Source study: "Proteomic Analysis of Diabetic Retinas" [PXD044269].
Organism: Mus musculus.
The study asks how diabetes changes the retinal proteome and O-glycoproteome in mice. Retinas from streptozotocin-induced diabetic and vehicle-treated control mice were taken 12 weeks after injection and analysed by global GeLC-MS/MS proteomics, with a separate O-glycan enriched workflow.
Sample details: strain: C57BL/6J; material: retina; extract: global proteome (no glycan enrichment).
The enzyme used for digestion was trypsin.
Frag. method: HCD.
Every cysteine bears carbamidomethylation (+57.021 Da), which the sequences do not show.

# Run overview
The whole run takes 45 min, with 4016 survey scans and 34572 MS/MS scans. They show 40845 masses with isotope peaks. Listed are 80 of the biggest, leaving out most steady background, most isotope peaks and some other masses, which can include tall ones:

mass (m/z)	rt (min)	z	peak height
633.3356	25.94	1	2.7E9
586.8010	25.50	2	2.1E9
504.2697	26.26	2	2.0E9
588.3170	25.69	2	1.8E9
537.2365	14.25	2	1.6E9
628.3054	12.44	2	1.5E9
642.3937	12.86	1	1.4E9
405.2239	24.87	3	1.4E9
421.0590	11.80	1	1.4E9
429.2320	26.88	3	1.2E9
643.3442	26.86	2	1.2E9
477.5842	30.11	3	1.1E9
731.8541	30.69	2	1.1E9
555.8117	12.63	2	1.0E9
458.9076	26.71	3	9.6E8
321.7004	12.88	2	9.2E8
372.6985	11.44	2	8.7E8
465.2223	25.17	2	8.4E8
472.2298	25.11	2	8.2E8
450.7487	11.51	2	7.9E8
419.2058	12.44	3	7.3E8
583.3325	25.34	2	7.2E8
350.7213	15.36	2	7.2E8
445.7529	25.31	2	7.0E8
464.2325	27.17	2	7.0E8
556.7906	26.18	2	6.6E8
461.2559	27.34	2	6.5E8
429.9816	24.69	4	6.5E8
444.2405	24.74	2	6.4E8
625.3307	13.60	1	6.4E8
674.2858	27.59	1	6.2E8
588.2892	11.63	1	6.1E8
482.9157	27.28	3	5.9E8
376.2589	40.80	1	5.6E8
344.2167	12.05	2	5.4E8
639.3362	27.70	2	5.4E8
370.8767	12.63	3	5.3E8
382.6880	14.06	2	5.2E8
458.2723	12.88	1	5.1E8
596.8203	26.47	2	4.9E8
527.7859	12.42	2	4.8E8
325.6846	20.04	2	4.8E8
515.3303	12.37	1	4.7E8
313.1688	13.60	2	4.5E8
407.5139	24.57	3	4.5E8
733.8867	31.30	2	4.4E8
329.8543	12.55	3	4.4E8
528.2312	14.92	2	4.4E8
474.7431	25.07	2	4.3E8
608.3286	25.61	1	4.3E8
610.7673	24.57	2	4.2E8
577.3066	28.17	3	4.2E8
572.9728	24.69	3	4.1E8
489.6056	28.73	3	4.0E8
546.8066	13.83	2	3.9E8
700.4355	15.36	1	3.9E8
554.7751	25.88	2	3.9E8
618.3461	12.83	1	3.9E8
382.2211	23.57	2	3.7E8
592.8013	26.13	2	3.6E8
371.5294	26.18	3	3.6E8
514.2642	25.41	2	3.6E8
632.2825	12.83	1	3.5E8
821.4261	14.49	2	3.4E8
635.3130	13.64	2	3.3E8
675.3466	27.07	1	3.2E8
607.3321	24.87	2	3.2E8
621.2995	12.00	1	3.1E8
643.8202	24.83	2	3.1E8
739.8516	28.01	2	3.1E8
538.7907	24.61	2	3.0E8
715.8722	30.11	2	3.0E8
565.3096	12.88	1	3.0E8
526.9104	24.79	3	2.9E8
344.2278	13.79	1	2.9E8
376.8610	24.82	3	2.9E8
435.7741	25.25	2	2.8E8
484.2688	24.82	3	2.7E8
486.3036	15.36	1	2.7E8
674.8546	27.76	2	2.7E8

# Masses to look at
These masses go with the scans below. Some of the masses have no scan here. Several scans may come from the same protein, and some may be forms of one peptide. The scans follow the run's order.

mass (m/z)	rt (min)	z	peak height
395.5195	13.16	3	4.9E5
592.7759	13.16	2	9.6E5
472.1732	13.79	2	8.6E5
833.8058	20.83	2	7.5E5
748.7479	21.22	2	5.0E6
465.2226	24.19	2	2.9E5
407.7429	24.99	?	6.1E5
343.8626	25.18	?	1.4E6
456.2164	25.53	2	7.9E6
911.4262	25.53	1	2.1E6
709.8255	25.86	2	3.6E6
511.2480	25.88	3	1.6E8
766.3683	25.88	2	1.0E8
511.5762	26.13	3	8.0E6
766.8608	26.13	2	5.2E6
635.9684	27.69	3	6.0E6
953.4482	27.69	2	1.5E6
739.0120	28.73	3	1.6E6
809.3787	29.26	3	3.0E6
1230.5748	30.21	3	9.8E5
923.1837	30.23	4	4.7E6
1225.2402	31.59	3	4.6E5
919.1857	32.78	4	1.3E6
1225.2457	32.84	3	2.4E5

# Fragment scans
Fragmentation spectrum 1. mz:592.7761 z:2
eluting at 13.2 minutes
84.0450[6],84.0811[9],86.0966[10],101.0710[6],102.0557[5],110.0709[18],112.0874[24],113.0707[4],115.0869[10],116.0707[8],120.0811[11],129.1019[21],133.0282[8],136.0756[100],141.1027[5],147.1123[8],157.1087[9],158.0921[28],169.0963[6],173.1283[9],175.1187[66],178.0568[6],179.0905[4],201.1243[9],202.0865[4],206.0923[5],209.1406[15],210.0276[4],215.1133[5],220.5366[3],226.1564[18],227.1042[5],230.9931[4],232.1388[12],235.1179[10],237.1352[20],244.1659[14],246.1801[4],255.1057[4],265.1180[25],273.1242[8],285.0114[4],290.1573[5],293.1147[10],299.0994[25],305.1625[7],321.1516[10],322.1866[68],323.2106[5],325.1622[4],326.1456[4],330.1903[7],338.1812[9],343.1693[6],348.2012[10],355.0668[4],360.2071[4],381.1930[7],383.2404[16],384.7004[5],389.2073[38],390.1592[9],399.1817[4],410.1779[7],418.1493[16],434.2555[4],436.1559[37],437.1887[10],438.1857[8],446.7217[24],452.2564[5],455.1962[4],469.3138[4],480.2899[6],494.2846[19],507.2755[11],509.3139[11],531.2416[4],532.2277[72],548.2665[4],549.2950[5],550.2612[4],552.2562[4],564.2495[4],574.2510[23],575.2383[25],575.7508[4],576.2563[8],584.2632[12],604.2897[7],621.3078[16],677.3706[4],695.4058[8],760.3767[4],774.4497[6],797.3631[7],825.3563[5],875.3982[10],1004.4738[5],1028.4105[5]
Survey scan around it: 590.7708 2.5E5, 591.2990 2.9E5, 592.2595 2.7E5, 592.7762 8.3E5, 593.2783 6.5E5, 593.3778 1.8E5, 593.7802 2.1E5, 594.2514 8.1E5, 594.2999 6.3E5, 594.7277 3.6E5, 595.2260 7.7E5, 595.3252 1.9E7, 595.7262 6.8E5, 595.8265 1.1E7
Proposed peptides:
#1 YEDRNFQGR [high]
From: Gamma-crystallin S (Crygs, O35486)
Peak annotations: 136.0756 immonium Y; 175.1187 y1; 389.2073 y6 2+; 158.0921 y1-NH3; 265.1180 a2; 112.0874 immonium R-NH3; 446.7217 y7 2+; 621.3078 y5; 232.1388 y2; 584.2632 parent-NH3 2+; 507.2755 y4; 120.0811 immonium F; 875.3982 y7-NH3; 293.1147 b2; 157.1087 y1-H2O; 604.2897 y5-NH3; 101.0710 immonium Q; 343.1693 y3-NH3; 84.0450 immonium E-H2O; 1004.4738 y8-NH3; 102.0557 immonium E; 825.3563 b6; 215.1133 y2-NH3; 564.2495 b4; 760.3767 y6-NH3

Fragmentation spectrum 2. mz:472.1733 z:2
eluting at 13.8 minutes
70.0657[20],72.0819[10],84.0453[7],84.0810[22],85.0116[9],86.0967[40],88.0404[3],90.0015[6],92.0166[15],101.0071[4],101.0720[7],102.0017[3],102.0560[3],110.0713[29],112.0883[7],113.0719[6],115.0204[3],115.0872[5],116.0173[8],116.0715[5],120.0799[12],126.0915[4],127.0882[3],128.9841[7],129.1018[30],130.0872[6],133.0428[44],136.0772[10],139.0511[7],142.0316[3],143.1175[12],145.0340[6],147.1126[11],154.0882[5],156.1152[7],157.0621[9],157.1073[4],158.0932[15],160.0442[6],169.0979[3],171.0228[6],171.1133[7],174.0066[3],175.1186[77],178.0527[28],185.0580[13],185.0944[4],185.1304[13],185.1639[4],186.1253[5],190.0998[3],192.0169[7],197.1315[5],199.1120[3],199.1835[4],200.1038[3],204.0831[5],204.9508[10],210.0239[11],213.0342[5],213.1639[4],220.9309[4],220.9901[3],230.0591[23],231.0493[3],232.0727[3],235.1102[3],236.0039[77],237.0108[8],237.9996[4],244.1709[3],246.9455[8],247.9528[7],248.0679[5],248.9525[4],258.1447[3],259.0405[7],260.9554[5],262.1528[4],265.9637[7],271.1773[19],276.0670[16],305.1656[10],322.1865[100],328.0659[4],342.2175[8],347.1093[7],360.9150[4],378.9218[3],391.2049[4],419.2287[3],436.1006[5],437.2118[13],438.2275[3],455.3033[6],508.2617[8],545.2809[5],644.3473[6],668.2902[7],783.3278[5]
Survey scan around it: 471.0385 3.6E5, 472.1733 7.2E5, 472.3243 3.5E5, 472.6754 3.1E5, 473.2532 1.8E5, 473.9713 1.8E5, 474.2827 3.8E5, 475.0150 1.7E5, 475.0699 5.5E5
Proposed peptides:
#1 CDCADFR [fairly high]
From: Gamma-crystallin S (Crygs, O35486)
Peak annotations: 322.1865 y2; 175.1186 y1; 133.0428 a1; 276.0670 b2; 158.0932 y1-NH3; 437.2118 y3; 120.0799 immonium F; 305.1656 y2-NH3; 668.2902 y5; 112.0883 immonium R-NH3; 436.1006 b3; 248.0679 a2; 157.1073 y1-H2O; 88.0404 immonium D

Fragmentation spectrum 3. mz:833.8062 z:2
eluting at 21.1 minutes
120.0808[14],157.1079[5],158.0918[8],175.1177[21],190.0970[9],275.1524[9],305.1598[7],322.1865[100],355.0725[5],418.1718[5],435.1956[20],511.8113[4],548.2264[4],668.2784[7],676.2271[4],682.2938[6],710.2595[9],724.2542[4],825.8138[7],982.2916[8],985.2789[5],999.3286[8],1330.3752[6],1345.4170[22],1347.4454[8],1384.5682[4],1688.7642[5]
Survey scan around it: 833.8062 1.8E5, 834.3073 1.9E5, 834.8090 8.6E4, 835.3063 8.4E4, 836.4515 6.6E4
Proposed peptides: unknown

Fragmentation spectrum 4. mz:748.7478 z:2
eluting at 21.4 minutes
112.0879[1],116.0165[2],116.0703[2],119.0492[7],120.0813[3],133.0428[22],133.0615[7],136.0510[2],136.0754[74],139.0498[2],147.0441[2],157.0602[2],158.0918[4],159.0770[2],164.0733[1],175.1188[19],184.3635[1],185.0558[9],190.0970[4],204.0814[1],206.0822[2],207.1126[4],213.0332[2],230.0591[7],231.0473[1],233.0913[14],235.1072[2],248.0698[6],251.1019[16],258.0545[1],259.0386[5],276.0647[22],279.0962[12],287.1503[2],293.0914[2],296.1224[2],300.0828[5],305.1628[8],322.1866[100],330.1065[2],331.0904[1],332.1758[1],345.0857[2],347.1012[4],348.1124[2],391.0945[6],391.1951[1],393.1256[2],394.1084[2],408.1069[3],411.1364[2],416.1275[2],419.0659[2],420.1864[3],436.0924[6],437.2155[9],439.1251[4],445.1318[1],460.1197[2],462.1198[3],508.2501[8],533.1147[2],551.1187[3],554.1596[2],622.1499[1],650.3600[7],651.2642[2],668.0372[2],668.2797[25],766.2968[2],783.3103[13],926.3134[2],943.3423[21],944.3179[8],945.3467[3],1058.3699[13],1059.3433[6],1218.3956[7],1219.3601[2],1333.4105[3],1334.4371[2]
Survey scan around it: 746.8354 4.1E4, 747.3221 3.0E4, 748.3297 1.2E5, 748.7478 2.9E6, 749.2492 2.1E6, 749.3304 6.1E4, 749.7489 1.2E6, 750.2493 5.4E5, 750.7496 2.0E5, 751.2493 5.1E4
Relative to scan 2, the neutral mass is about 553.15 Da heavier. The peaks in common include scan 2's y1, y2, y3 and y5.
Proposed peptides:
#1 YDCDCDCADFR [high]
From: Gamma-crystallin S (Crygs, O35486)
Peak annotations: 322.1866 y2; 136.0754 immonium Y; 668.2797 y5; 276.0647 int. DC; 133.0428 immonium C(cam); 943.3423 y7; 175.1188 y1; 251.1019 a2; 783.3103 y6; 1058.3699 y8; 279.0962 b2; 437.2155 y3; 508.2501 y4; 305.1628 y2-NH3; 1218.3956 y9; 391.0945 int. DCD; 436.0924 int. CDC; 248.0698 int. DC-CO; 158.0918 y1-NH3; 439.1251 b3; 347.1012 int. DCA; 120.0813 immonium F; 1333.4105 y10; 551.1187 int. DCDC; 420.1864 y3-NH3; 766.2968 y6-NH3; 926.3134 y7-NH3; 651.2642 y5-NH3; 554.1596 b4; 411.1364 a3; 112.0879 immonium R-NH3

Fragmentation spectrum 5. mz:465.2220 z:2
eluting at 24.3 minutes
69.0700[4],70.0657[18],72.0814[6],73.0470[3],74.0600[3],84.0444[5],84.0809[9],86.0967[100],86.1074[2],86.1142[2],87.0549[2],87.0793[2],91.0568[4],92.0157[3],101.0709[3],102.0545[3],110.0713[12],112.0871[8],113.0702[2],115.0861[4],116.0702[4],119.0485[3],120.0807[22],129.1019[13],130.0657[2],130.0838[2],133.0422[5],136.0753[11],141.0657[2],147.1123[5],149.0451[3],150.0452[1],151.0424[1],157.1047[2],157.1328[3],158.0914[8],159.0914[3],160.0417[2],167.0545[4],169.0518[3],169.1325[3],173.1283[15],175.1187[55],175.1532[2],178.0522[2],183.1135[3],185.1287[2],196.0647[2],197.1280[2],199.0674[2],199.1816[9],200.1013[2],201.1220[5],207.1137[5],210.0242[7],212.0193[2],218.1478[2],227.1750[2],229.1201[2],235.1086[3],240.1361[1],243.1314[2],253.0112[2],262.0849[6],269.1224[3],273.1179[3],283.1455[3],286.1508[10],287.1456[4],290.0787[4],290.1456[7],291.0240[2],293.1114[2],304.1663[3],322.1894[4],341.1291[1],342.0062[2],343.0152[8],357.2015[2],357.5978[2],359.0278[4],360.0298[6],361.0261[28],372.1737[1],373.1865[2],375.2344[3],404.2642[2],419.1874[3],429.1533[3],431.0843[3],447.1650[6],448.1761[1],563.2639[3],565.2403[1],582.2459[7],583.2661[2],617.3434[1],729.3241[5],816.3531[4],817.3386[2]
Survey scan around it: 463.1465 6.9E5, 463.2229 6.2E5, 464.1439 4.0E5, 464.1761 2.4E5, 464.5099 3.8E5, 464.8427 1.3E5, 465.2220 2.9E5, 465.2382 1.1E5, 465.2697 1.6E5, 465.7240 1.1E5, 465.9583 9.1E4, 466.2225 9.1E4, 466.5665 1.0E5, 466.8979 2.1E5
Proposed peptides:
#1 ISFYEDR [high]
From: Gamma-crystallin S (Crygs, O35486)
Peak annotations: 86.0967 immonium L/I; 175.1187 y1; 120.0807 immonium F; 173.1283 a2; 136.0753 immonium Y; 112.0871 immonium R-NH3; 158.0914 y1-NH3; 582.2459 y4; 290.1456 y2; 207.1137 int. SF-CO; 201.1220 b2; 729.3241 y5; 84.0444 immonium E-H2O; 816.3531 y6; 419.1874 y3; 235.1086 int. SF; 183.1135 b2-H2O; 102.0545 immonium E; 273.1179 y2-NH3; 293.1114 int. YE

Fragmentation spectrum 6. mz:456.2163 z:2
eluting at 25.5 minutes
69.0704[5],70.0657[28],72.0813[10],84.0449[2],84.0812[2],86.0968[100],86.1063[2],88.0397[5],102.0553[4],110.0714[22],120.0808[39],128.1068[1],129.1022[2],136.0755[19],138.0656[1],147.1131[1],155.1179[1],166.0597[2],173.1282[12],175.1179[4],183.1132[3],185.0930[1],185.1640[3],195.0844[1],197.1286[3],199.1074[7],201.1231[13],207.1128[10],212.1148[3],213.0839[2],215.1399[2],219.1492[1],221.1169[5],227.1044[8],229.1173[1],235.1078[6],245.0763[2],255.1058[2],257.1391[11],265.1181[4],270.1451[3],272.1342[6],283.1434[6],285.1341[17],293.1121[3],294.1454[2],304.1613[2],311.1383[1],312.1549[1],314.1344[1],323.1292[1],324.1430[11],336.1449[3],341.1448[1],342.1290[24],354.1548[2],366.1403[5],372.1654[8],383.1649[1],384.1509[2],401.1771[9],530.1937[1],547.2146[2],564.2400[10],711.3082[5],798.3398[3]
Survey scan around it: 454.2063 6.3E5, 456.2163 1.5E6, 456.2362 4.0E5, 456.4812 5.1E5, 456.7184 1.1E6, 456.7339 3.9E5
Against scan 5, this peptide measures about 18.01 Da lighter. Recurring here: scan 5's b2 and y1. Moved by the same mass: scan 5's y2 to 272.1342, y3 to 401.1771, y4 to 564.2400, y5 to 711.3082, y6 to 798.3398.
Proposed peptides:
#1 ISFYED[Dehydrated]R [fairly high]
From: Gamma-crystallin S (Crygs, O35486)
Peak annotations: 86.0968 immonium L/I; 120.0808 immonium F; 136.0755 immonium Y; 201.1231 b2; 173.1282 a2; 207.1128 int. SF-CO; 564.2400 y4; 401.1771 y3; 283.1434 int. FY-CO; 235.1078 int. SF; 272.1342 y2; 711.3082 y5; 265.1181 int. YE-CO; 175.1179 y1; 102.0553 immonium E; 293.1121 int. YE; 798.3398 y6; 183.1132 b2-H2O; 84.0449 immonium E-H2O; 547.2146 y4-NH3; 384.1509 y3-NH3; 255.1058 y2-NH3; 311.1383 int. FY; 383.1649 y3-H2O

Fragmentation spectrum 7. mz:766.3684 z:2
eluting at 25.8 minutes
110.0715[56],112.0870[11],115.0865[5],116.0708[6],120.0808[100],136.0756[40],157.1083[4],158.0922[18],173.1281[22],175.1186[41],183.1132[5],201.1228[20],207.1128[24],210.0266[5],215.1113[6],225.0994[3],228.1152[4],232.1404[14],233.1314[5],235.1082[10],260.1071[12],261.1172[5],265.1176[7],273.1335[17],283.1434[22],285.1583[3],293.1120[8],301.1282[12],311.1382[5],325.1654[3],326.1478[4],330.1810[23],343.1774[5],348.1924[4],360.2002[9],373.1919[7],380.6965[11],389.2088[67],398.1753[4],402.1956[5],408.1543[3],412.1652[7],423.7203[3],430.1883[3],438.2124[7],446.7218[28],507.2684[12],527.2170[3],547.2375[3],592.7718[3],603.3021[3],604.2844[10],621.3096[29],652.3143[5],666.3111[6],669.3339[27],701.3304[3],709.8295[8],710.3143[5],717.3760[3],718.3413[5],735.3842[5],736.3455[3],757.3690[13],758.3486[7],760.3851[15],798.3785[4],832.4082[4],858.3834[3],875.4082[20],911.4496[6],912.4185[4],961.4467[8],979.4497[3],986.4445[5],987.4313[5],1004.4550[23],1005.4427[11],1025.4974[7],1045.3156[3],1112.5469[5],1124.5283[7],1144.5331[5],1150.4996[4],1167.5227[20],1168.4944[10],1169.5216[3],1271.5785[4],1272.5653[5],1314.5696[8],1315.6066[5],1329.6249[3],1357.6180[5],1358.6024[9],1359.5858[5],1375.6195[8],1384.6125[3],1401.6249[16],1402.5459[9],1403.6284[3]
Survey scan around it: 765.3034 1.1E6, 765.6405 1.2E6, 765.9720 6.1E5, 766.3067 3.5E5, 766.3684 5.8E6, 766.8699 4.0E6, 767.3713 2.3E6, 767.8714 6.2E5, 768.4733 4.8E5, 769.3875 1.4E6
Compared with scan 1, this peptide measures about 347.18 Da heavier. Shared peaks include scan 1's y1, y2, y4, y5, y6 2+ and y7 2+.
Proposed peptides:
#1 ISFYEDRNFQGR [high]
From: Gamma-crystallin S (Crygs, O35486)
Peak annotations: 120.0808 immonium F; 389.2088 y6 2+; 175.1186 y1; 136.0756 immonium Y; 621.3096 y5; 446.7218 y7 2+; 207.1128 int. SF-CO; 1004.4550 y8-NH3; 330.1810 b3-H2O; 283.1434 int. FY-CO; 173.1281 a2; 201.1228 b2; 875.4082 y7-NH3; 1167.5227 y9-NH3; 158.0922 y1-NH3; 1401.6249 y11-NH3; 760.3851 y6-NH3; 232.1404 y2; 757.3690 parent-H2O 2+; 507.2684 y4; 380.6965 y6-NH3 2+; 112.0870 immonium R-NH3; 235.1082 int. SF; 604.2844 y5-NH3; 360.2002 y3; 293.1120 int. YE; 709.8295 y11 2+; 265.1176 int. YE-CO; 438.2124 y7-NH3 2+; 666.3111 y10 2+; 215.1113 y2-NH3; 311.1382 int. FY; 183.1132 b2-H2O; 343.1774 y3-NH3; 1357.6180 b11; 157.1083 y1-H2O; 348.1924 b3; 1329.6249 a11; 592.7718 y9 2+; 527.2170 int. SFYE

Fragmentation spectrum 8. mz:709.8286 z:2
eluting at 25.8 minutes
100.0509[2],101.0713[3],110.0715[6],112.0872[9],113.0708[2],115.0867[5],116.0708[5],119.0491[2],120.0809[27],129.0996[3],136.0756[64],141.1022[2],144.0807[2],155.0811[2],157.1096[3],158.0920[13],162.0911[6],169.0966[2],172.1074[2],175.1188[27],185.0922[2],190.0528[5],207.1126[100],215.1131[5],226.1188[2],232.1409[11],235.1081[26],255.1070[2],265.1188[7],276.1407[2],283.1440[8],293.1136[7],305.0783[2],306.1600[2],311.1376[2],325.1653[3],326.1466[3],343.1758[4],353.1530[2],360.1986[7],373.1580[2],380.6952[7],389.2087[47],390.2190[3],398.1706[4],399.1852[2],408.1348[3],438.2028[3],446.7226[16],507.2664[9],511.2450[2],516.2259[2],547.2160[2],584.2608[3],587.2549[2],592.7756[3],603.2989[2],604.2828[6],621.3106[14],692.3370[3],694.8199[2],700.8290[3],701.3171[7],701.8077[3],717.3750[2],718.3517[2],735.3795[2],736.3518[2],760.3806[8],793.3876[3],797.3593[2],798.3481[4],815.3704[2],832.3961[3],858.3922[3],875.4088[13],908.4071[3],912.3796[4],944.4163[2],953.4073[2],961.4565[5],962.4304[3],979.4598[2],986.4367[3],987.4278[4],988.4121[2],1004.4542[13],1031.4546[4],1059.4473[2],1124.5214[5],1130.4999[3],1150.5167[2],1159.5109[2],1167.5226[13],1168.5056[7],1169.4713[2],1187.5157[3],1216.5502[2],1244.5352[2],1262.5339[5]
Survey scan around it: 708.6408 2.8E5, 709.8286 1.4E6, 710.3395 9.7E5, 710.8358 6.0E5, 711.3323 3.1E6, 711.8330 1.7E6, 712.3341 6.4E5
Compared with scan 7, the neutral mass is about 113.08 Da lighter. The two peak together, so the shorter may have broken off the longer in the ion source. Shared peaks include that scan's y1, y2, y3, y4, y5, y6 2+, y7 2+ and y9 2+. Shifted by that mass: scan 7's b3 to 235.1081 (b2 here), b11 to 1244.5352 (b10 here).
Proposed peptides:
#1 SFYEDRNFQGR [high]
From: Gamma-crystallin S (Crygs, O35486)
Peak annotations: 207.1126 a2; 136.0756 immonium Y; 389.2087 y6 2+; 120.0809 immonium F; 175.1188 y1; 235.1081 b2; 446.7226 y7 2+; 621.3106 y5; 1004.4542 y8-NH3; 1167.5226 y9-NH3; 158.0920 y1-NH3; 875.4088 y7-NH3; 232.1409 y2; 112.0872 immonium R-NH3; 507.2664 y4; 283.1440 int. FY-CO; 760.3806 y6-NH3; 380.6952 y6-NH3 2+; 265.1188 int. YE-CO; 360.1986 y3; 293.1136 int. YE; 701.3171 parent-NH3 2+; 604.2828 y5-NH3; 215.1131 y2-NH3; 1031.4546 a8; 398.1706 b3; 798.3481 b6; 912.3796 b7; 343.1758 y3-NH3; 592.7756 y9 2+; 700.8290 parent-H2O 2+; 101.0713 immonium Q; 157.1096 y1-H2O; 1187.5157 b9; 584.2608 y9-NH3 2+; 1059.4473 b8; 1159.5109 a9; 1244.5352 b10; 311.1376 int. FY; 511.2450 y8 2+

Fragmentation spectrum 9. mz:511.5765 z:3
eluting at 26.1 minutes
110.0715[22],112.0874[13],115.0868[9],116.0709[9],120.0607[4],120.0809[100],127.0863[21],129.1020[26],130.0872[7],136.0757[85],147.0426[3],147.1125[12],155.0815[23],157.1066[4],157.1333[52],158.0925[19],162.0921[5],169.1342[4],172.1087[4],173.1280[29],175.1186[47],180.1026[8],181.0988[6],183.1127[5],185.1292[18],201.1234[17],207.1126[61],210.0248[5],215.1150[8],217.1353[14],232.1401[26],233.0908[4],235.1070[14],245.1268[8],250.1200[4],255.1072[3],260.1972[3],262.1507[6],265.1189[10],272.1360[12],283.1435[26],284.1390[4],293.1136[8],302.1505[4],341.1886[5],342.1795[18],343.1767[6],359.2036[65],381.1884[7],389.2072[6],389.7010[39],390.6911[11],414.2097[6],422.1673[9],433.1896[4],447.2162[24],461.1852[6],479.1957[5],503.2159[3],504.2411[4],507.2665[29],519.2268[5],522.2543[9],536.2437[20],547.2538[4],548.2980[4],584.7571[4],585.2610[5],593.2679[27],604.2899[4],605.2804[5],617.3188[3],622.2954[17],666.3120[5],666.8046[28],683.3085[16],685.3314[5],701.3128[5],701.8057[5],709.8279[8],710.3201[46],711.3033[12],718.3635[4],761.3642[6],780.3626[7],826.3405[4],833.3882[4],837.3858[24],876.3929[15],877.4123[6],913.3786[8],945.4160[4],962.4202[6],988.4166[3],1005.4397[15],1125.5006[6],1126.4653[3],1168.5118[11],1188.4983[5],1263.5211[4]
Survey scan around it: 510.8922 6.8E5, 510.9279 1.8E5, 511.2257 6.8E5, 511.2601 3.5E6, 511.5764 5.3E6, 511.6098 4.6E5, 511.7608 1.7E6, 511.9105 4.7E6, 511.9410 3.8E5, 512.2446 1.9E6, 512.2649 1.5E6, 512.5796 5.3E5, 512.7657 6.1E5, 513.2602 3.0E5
Compared with scan 7, this peptide measures about 0.99 Da heavier. The peaks in common include scan 7's b2, y1, y2 and y4. Shifted by that mass, divided by the ion's charge: that scan's y5 to 622.2954, y6 2+ to 389.7010, y7 2+ to 447.2162, y9 2+ to 593.2679, y10 2+ to 666.8046.
Proposed peptides:
#1 ISFYEDRN[Deamidated]FQGR [fairly high]
#2 ISFYEDRNFQ[Deamidated]GR [very low]
From: Gamma-crystallin S (Crygs, O35486)
Peak annotations (first sequence): 120.0809 immonium F; 136.0757 immonium Y; 207.1126 int. SF-CO; 175.1186 y1; 710.3201 y11 2+; 389.7010 y6 2+; 173.1280 a2; 507.2665 y4; 666.8046 y10 2+; 593.2679 y9 2+; 232.1401 y2; 447.2162 y7 2+; 158.0925 y1-NH3; 201.1234 b2; 622.2954 y5; 1005.4397 y8-NH3; 876.3929 y7-NH3; 235.1070 int. SF; 112.0874 immonium R-NH3; 272.1360 int. DR; 1168.5118 y9-NH3; 265.1189 int. YE-CO; 215.1150 y2-NH3; 293.1136 int. YE; 381.1884 y6-NH3 2+; 343.1767 y3-NH3; 761.3642 y6-NH3; 701.3128 y11-H2O 2+; 585.2610 y9-NH3 2+ 13C; 183.1127 b2-H2O; 701.8057 y11-NH3 2+; 584.7571 y9-NH3 2+; 157.1066 y1-H2O

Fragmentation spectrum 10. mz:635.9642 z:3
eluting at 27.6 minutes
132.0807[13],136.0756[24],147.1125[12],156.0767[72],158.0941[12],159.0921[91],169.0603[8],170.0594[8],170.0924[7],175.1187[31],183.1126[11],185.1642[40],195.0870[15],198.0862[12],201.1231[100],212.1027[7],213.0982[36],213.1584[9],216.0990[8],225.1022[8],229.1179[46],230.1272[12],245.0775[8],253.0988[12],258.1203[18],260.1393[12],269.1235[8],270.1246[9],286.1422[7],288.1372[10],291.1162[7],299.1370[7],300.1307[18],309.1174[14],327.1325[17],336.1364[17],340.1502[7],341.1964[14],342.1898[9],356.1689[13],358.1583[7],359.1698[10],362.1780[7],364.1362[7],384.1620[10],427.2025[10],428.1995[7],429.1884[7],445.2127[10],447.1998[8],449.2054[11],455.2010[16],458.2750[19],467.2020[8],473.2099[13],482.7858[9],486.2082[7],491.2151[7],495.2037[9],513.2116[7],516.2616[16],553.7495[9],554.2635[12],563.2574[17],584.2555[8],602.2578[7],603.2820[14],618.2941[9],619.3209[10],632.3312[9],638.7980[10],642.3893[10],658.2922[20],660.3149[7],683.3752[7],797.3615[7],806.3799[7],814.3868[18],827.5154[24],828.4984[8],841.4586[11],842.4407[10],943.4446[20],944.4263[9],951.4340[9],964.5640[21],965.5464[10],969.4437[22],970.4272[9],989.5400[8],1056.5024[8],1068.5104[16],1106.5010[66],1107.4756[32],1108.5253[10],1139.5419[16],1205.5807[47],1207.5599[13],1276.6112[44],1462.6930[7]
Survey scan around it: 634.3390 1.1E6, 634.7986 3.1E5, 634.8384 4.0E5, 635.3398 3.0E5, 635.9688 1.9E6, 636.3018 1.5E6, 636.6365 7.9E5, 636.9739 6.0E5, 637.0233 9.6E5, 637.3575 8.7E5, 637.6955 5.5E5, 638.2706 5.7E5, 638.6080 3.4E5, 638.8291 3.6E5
Proposed peptides:
#1 VEGGTWAVYERPNFSGH [fairly high]
From: Gamma-crystallin S (Crygs, O35486)
Peak annotations: 201.1231 a2; 159.0921 immonium W; 156.0767 y1; 1106.5010 y9; 1205.5807 y10; 229.1179 b2; 1276.6112 y11; 213.0982 y2; 136.0756 immonium Y; 658.2922 y6; 943.4446 y8; 814.3868 y7; 300.1307 y3; 195.0870 y2-H2O; 603.2820 y10 2+; 198.0862 int. GGT-H2O; 359.1698 int. TWA; 638.7980 y11 2+; 553.7495 y9 2+; 216.0990 int. GGT; 447.1998 y4; 286.1422 b3; 797.3615 y7-NH3; 429.1884 y4-H2O; 1462.6930 y12; 212.1027 int. PN

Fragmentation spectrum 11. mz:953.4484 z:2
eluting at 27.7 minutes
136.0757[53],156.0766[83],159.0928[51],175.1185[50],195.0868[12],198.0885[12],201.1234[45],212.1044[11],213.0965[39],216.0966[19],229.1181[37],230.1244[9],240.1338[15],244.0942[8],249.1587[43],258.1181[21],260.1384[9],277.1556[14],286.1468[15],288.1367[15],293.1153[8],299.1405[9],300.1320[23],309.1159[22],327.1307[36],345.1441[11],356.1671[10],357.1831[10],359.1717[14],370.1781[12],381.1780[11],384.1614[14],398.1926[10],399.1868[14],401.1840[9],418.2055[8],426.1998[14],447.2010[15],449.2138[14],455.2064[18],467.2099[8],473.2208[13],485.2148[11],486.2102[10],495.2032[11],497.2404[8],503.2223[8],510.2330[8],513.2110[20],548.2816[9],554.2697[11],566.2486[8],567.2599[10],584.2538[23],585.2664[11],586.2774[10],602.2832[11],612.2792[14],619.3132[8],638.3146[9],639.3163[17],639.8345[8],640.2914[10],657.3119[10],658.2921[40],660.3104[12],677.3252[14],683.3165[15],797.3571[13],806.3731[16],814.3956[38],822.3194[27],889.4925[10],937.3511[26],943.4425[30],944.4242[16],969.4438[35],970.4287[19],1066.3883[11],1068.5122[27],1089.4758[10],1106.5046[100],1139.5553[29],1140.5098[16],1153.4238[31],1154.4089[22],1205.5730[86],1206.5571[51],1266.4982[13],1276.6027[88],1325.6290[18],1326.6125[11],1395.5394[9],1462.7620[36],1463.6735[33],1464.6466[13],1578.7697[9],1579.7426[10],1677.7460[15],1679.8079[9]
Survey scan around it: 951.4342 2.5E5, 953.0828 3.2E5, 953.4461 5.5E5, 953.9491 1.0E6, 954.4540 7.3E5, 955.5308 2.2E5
Same neutral mass as scan 10, in a different charge state and at about the same time. Recurring here: scan 10's y3, y4, y6, y7, y8, y9, y10 and y11.
Proposed peptides:
#1 VEGGTWAVYERPNFSGH [high]
From: Gamma-crystallin S (Crygs, O35486)
Peak annotations: 1106.5046 y9; 1276.6027 y11; 1205.5730 y10; 156.0766 y1; 136.0757 immonium Y; 159.0928 immonium W; 201.1234 a2; 658.2921 y6; 213.0965 y2; 814.3956 y7; 229.1181 b2; 943.4425 y8; 300.1320 y3; 216.0966 int. GGT; 944.4242 parent-H2O 2+; 1677.7460 y15; 683.3165 b7-H2O; 447.2010 y4; 288.1367 int. TW; 359.1717 int. TWA; 449.2138 int. YER; 426.1998 b5-H2O; 612.2792 b6-H2O; 797.3571 y7-NH3; 198.0885 int. GGT-H2O; 195.0868 y2-H2O; 212.1044 int. PN; 640.2914 y6-H2O; 1089.4758 y9-NH3; 260.1384 int. TW-CO; 548.2816 int. VYER; 293.1153 int. YE; 244.0942 int. EGG; 503.2223 int. PNFSG

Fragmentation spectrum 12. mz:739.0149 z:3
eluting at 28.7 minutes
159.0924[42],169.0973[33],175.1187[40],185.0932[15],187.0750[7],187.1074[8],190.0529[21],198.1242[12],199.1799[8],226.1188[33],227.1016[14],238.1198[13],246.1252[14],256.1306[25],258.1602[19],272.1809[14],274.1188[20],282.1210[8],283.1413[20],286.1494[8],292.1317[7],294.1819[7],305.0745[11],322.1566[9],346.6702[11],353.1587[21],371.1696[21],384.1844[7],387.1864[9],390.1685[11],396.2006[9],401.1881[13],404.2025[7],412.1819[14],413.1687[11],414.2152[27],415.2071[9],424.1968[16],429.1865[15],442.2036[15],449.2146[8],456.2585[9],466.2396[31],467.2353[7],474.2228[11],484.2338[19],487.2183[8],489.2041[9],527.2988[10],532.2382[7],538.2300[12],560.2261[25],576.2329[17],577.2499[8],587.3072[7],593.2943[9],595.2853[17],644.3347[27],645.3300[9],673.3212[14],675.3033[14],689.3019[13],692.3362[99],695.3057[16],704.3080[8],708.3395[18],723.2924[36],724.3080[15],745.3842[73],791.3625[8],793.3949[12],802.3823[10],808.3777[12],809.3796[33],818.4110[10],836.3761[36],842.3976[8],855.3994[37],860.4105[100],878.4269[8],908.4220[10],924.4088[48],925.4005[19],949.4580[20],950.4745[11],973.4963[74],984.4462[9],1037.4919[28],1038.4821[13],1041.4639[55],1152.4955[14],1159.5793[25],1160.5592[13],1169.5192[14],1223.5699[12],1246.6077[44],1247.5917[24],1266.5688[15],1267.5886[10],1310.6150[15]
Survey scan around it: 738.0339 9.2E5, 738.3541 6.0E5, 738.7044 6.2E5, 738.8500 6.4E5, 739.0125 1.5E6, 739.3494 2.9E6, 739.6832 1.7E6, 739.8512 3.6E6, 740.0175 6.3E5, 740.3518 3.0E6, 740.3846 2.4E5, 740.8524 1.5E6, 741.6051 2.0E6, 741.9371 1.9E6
Proposed peptides:
#1 FSGHMYILPQGEYPEYQR [high]
From: Gamma-crystallin S (Crygs, O35486)
Peak annotations: 692.3362 y5; 1041.4639 y8; 175.1187 y1; 855.3994 y6; 723.2924 b6; 836.3761 b7; 466.2396 y3; 560.2261 b5; 274.1188 b3-H2O; 949.4580 b8; 283.1413 int. PQG; 595.2853 y4; 429.1865 b4; 1266.5688 y10; 1152.4955 y9-NH3; 1169.5192 y9; 675.3033 y5-NH3; 412.1819 int. PQGE; 808.3777 a7; 390.1685 int. EYP; 346.6702 y5 2+; 984.4462 y7; 282.1210 int. SGH; 449.2146 y3-NH3; 286.1494 y2-NH3; 292.1317 b3

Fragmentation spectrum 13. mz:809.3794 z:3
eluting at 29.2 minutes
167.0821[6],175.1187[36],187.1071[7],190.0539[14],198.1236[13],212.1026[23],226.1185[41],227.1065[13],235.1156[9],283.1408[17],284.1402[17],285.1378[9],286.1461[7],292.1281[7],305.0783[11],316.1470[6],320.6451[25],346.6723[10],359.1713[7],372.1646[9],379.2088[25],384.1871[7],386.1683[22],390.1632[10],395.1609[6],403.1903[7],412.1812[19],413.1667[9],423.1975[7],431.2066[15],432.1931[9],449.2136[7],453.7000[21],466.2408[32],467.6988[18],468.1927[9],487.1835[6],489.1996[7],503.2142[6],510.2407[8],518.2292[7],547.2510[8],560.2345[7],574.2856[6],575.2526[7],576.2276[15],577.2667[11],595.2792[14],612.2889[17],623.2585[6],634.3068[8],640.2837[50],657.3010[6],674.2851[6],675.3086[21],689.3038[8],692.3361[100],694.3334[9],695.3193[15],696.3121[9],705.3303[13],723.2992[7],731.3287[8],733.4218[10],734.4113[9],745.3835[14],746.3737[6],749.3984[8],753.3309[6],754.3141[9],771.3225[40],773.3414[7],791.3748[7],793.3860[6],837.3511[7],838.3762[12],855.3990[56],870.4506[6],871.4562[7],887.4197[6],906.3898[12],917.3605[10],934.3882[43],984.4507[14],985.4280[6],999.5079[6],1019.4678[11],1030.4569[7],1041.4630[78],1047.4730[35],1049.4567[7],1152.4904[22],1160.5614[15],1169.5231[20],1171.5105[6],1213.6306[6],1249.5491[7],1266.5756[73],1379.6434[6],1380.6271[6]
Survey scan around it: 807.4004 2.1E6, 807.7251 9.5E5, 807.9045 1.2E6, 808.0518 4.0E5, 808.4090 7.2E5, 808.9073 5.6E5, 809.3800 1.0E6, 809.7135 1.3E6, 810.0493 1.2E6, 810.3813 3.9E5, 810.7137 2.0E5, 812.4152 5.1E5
Relative to scan 12, this peptide measures about 211.09 Da heavier. Recurring here: that scan's y4, y5, y5 2+, y6, y7, y8, y9 and y10. Shifted by that mass: scan 12's b4 to 640.2837 (b6 here), b5 to 771.3225 (b7 here), b6 to 934.3882 (b8 here), b7 to 1047.4730 (b9 here), b8 to 1160.5614 (b10 here).
Proposed peptides:
#1 PNFSGHMYILPQGEYPEYQR [high]
From: Gamma-crystallin S (Crygs, O35486)
Peak annotations: 692.3361 y5; 1041.4630 y8; 1266.5756 y10; 855.3990 y6; 640.2837 b6; 934.3882 b8; 226.1185 int. PQ; 771.3225 b7; 175.1187 y1; 1047.4730 b9; 466.2408 y3; 320.6451 b6 2+; 212.1026 b2; 1152.4904 y9-NH3; 386.1683 b7 2+; 675.3086 y5-NH3; 1169.5231 y9; 412.1812 int. PQGE; 467.6988 b8 2+; 612.2889 a6; 283.1408 int. PQG; 1160.5614 b10; 595.2792 y4; 984.4507 y7; 198.1236 int. PQ-CO; 838.3762 y6-NH3; 906.3898 a8; 577.2667 y4-H2O; 390.1632 int. EYP; 346.6723 y5 2+; 917.3605 b8-NH3; 449.2136 y3-NH3; 292.1281 int. YQ; 1249.5491 y10-NH3; 359.1713 b3; 623.2585 b6-NH3

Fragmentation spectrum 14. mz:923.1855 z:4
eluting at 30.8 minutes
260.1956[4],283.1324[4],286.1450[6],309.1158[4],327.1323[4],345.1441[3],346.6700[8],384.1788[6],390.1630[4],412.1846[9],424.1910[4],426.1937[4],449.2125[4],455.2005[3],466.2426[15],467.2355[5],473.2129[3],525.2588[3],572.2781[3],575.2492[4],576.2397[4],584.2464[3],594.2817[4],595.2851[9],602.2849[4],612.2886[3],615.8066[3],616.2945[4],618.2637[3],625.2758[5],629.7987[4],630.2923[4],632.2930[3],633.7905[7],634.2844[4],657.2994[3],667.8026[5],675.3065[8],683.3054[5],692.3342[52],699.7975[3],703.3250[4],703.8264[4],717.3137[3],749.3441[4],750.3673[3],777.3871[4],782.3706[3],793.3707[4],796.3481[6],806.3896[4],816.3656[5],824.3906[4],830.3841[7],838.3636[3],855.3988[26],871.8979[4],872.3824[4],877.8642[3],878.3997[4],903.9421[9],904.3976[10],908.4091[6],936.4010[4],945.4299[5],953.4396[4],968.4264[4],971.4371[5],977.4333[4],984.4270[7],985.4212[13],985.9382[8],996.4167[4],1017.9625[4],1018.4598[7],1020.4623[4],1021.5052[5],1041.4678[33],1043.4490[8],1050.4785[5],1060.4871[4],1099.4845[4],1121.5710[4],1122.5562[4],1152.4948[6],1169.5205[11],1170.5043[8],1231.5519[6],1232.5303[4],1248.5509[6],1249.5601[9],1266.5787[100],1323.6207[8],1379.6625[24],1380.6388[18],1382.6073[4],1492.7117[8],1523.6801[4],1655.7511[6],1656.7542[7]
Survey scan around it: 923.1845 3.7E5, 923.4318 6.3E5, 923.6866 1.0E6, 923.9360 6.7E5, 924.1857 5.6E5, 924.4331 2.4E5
Relative to scan 13, the neutral mass is about 1263.60 Da heavier. Shared peaks include that scan's y3, y4, y5, y5 2+, y6, y8, y9 and y10. Moved by the same mass, divided by the ion's charge: that scan's b7 2+ to 1017.9625 (b18 2+ here), b8 2+ to 1099.4845 (b19 2+ here).
Proposed peptides:
#1 VEGGTWAVYERPNFSGHM[Oxidation]YILPQGEYPEYQR [fairly high]
From: Gamma-crystallin S (Crygs, O35486)
Peak annotations: 1266.5787 y10; 692.3342 y5; 1041.4678 y8; 855.3988 y6; 1379.6625 y11; 466.2426 y3; 1169.5205 y9; 595.2851 y4; 1249.5601 y10-NH3; 412.1846 int. PQGE; 675.3065 y5-NH3; 346.6700 y5 2+; 633.7905 y10 2+; 1018.4598 b18 2+ 13C; 984.4270 y7; 1248.5509 y10-H2O; 1152.4948 y9-NH3; 1231.5519 b11-NH3; 286.1450 b3; 683.3054 b7-H2O; 625.2758 y10-NH3 2+; 945.4299 b9-H2O; 424.1910 int. M[Oxidation]YI; 1017.9625 b18 2+; 426.1937 b5-H2O; 1099.4845 b19 2+; 630.2923 b6; 449.2125 y3-NH3; 616.2945 b11-NH3 2+; 575.2492 int. PQGEY; 838.3636 y6-NH3; 345.1441 int. EGGT; 615.8066 b11-H2O 2+; 782.3706 y19 3+; 612.2886 b6-H2O

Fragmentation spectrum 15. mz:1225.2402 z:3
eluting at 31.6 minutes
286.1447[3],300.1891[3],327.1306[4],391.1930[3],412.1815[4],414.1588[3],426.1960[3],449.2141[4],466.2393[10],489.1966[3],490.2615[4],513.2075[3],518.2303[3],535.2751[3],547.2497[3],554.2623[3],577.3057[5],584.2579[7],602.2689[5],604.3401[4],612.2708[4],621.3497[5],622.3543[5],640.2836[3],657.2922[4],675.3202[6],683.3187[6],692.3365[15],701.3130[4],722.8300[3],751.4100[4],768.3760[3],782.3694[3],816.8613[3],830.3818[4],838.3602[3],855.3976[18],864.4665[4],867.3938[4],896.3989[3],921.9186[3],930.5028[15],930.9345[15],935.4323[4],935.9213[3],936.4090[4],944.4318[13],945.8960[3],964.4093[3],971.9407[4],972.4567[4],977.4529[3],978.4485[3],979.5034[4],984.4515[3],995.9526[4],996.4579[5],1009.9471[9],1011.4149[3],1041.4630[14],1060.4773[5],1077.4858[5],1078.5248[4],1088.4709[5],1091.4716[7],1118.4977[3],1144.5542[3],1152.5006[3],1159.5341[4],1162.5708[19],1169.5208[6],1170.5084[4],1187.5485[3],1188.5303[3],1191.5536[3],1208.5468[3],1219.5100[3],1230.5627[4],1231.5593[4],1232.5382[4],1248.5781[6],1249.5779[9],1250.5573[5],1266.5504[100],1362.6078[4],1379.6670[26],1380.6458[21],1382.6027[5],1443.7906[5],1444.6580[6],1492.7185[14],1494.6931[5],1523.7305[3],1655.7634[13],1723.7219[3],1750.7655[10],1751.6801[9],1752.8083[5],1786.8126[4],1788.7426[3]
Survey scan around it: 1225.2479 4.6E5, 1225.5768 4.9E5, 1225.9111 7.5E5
Against scan 14, this peptide measures about 16.01 Da lighter. Recurring here: scan 14's b3, y3, y5, y6, y8, y9, y10 and y11. Moved by the same mass, divided by the ion's charge: scan 14's b18 2+ to 1009.9471.
Proposed peptides:
#1 VEGGTWAVYERPNFSGHMYILPQGEYPEYQR [fairly high]
From: Gamma-crystallin S (Crygs, O35486)
Peak annotations: 1266.5504 y10; 1379.6670 y11; 855.3976 y6; 692.3365 y5; 1041.4630 y8; 1492.7185 y12; 944.4318 b17 2+; 466.2393 y3; 1009.9471 b18 2+; 1249.5779 b11 13C; 1248.5781 b11; 675.3202 y5-NH3; 683.3187 b7-H2O; 1169.5208 y9; 701.3130 b7; 1231.5593 b11-NH3; 612.2708 b6-H2O; 412.1815 int. PQGE; 1786.8126 y14; 449.2141 y3-NH3; 1362.6078 y11-NH3; 935.4323 b17-H2O 2+; 867.3938 b16-NH3 2+; 1152.5006 y9-NH3; 782.3694 b8-H2O; 984.4515 y7; 640.2836 int. PNFSGH; 286.1447 b3; 426.1960 b5-H2O; 838.3602 y6-NH3; 935.9213 b17-NH3 2+

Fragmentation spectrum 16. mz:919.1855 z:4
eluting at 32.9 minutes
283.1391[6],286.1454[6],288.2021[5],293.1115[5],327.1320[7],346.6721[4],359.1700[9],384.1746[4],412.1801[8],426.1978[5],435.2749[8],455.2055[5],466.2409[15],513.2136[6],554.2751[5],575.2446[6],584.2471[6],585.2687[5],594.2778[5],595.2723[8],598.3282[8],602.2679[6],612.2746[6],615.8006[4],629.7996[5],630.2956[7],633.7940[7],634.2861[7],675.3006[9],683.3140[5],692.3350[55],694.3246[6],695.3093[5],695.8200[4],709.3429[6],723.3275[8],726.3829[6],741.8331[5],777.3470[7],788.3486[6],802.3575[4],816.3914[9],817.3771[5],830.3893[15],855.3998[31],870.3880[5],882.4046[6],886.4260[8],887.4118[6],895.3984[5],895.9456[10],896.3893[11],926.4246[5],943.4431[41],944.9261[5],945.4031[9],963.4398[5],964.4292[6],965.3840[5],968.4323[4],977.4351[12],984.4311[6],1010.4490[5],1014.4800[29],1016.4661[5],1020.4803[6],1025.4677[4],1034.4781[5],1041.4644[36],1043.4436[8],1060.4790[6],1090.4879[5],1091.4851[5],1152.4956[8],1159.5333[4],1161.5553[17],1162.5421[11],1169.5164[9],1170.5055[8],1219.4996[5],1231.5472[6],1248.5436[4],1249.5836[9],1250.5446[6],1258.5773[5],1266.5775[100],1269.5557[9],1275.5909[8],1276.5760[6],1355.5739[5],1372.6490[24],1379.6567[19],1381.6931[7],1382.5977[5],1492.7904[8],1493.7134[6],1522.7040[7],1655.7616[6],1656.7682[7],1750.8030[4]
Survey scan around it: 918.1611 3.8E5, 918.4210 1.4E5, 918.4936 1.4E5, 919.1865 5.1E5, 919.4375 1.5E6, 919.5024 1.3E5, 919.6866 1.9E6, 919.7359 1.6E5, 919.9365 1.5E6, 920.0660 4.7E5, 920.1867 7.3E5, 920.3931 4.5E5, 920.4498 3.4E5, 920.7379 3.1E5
Same neutral mass as scan 15, at another charge. Shared peaks include that scan's y3, y5, y6, y7, y8, y9, y10 and y11.
Proposed peptides:
#1 VEGGTWAVYERPNFSGHMYILPQGEYPEYQR [high]
From: Gamma-crystallin S (Crygs, O35486)
Peak annotations: 1266.5775 y10; 692.3350 y5; 1041.4644 y8; 855.3998 y6; 1379.6567 y11; 466.2409 y3; 1169.5164 y9; 359.1700 int. TWA; 675.3006 y5-NH3; 595.2723 y4; 1152.4956 y9-NH3; 412.1801 int. PQGE; 1522.7040 y25 2+; 630.2956 b6; 633.7940 y10 2+; 283.1391 int. PQG; 984.4311 y7; 286.1454 b3; 575.2446 int. PQGEY; 612.2746 b6-H2O; 1091.4851 b19 2+; 426.1978 b5-H2O; 683.3140 b7-H2O; 585.2687 y9 2+; 293.1115 int. YE; 1034.4781 y17 2+; 963.4398 b9; 1248.5436 y10-H2O; 1750.8030 b16; 615.8006 b11-H2O 2+; 346.6721 y5 2+; 1025.4677 y17-H2O 2+

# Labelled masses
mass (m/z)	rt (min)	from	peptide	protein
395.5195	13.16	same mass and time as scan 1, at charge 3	YEDRNFQGR	Crygs
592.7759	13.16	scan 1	YEDRNFQGR	Crygs
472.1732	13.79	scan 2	CDCADFR	Crygs
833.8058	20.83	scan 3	unlabelled	-
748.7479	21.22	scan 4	YDCDCDCADFR	Crygs
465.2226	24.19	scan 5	ISFYEDR	Crygs
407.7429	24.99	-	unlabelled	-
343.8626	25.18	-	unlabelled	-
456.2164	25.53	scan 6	ISFYED[Dehydrated]R	Crygs
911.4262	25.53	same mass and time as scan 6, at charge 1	ISFYED[Dehydrated]R	Crygs
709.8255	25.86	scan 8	SFYEDRNFQGR	Crygs
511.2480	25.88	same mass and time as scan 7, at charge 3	ISFYEDRNFQGR	Crygs
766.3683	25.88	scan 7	ISFYEDRNFQGR	Crygs
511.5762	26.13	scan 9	ISFYEDRN[Deamidated]FQGR (site uncertain)	Crygs
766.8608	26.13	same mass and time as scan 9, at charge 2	ISFYEDRN[Deamidated]FQGR (site uncertain)	Crygs
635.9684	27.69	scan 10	VEGGTWAVYERPNFSGH	Crygs
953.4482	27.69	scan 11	VEGGTWAVYERPNFSGH	Crygs
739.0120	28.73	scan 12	FSGHMYILPQGEYPEYQR	Crygs
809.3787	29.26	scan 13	PNFSGHMYILPQGEYPEYQR	Crygs
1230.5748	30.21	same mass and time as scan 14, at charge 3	VEGGTWAVYERPNFSGHM[Oxidation]YILPQGEYPEYQR	Crygs
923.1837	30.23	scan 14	VEGGTWAVYERPNFSGHM[Oxidation]YILPQGEYPEYQR	Crygs
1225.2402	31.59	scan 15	VEGGTWAVYERPNFSGHMYILPQGEYPEYQR	Crygs
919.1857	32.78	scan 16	VEGGTWAVYERPNFSGHMYILPQGEYPEYQR	Crygs
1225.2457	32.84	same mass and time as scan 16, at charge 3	VEGGTWAVYERPNFSGHMYILPQGEYPEYQR	Crygs

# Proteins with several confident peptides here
- Scans 1, 2, 4, 5, 6, 7, 8, 9, 10, 11, 12, 13, 14, 15 and 16: 10 peptides of Gamma-crystallin S (Crygs, O35486). These scans cover residues 8-19, 21-31 and 42-72 of its 178 residues.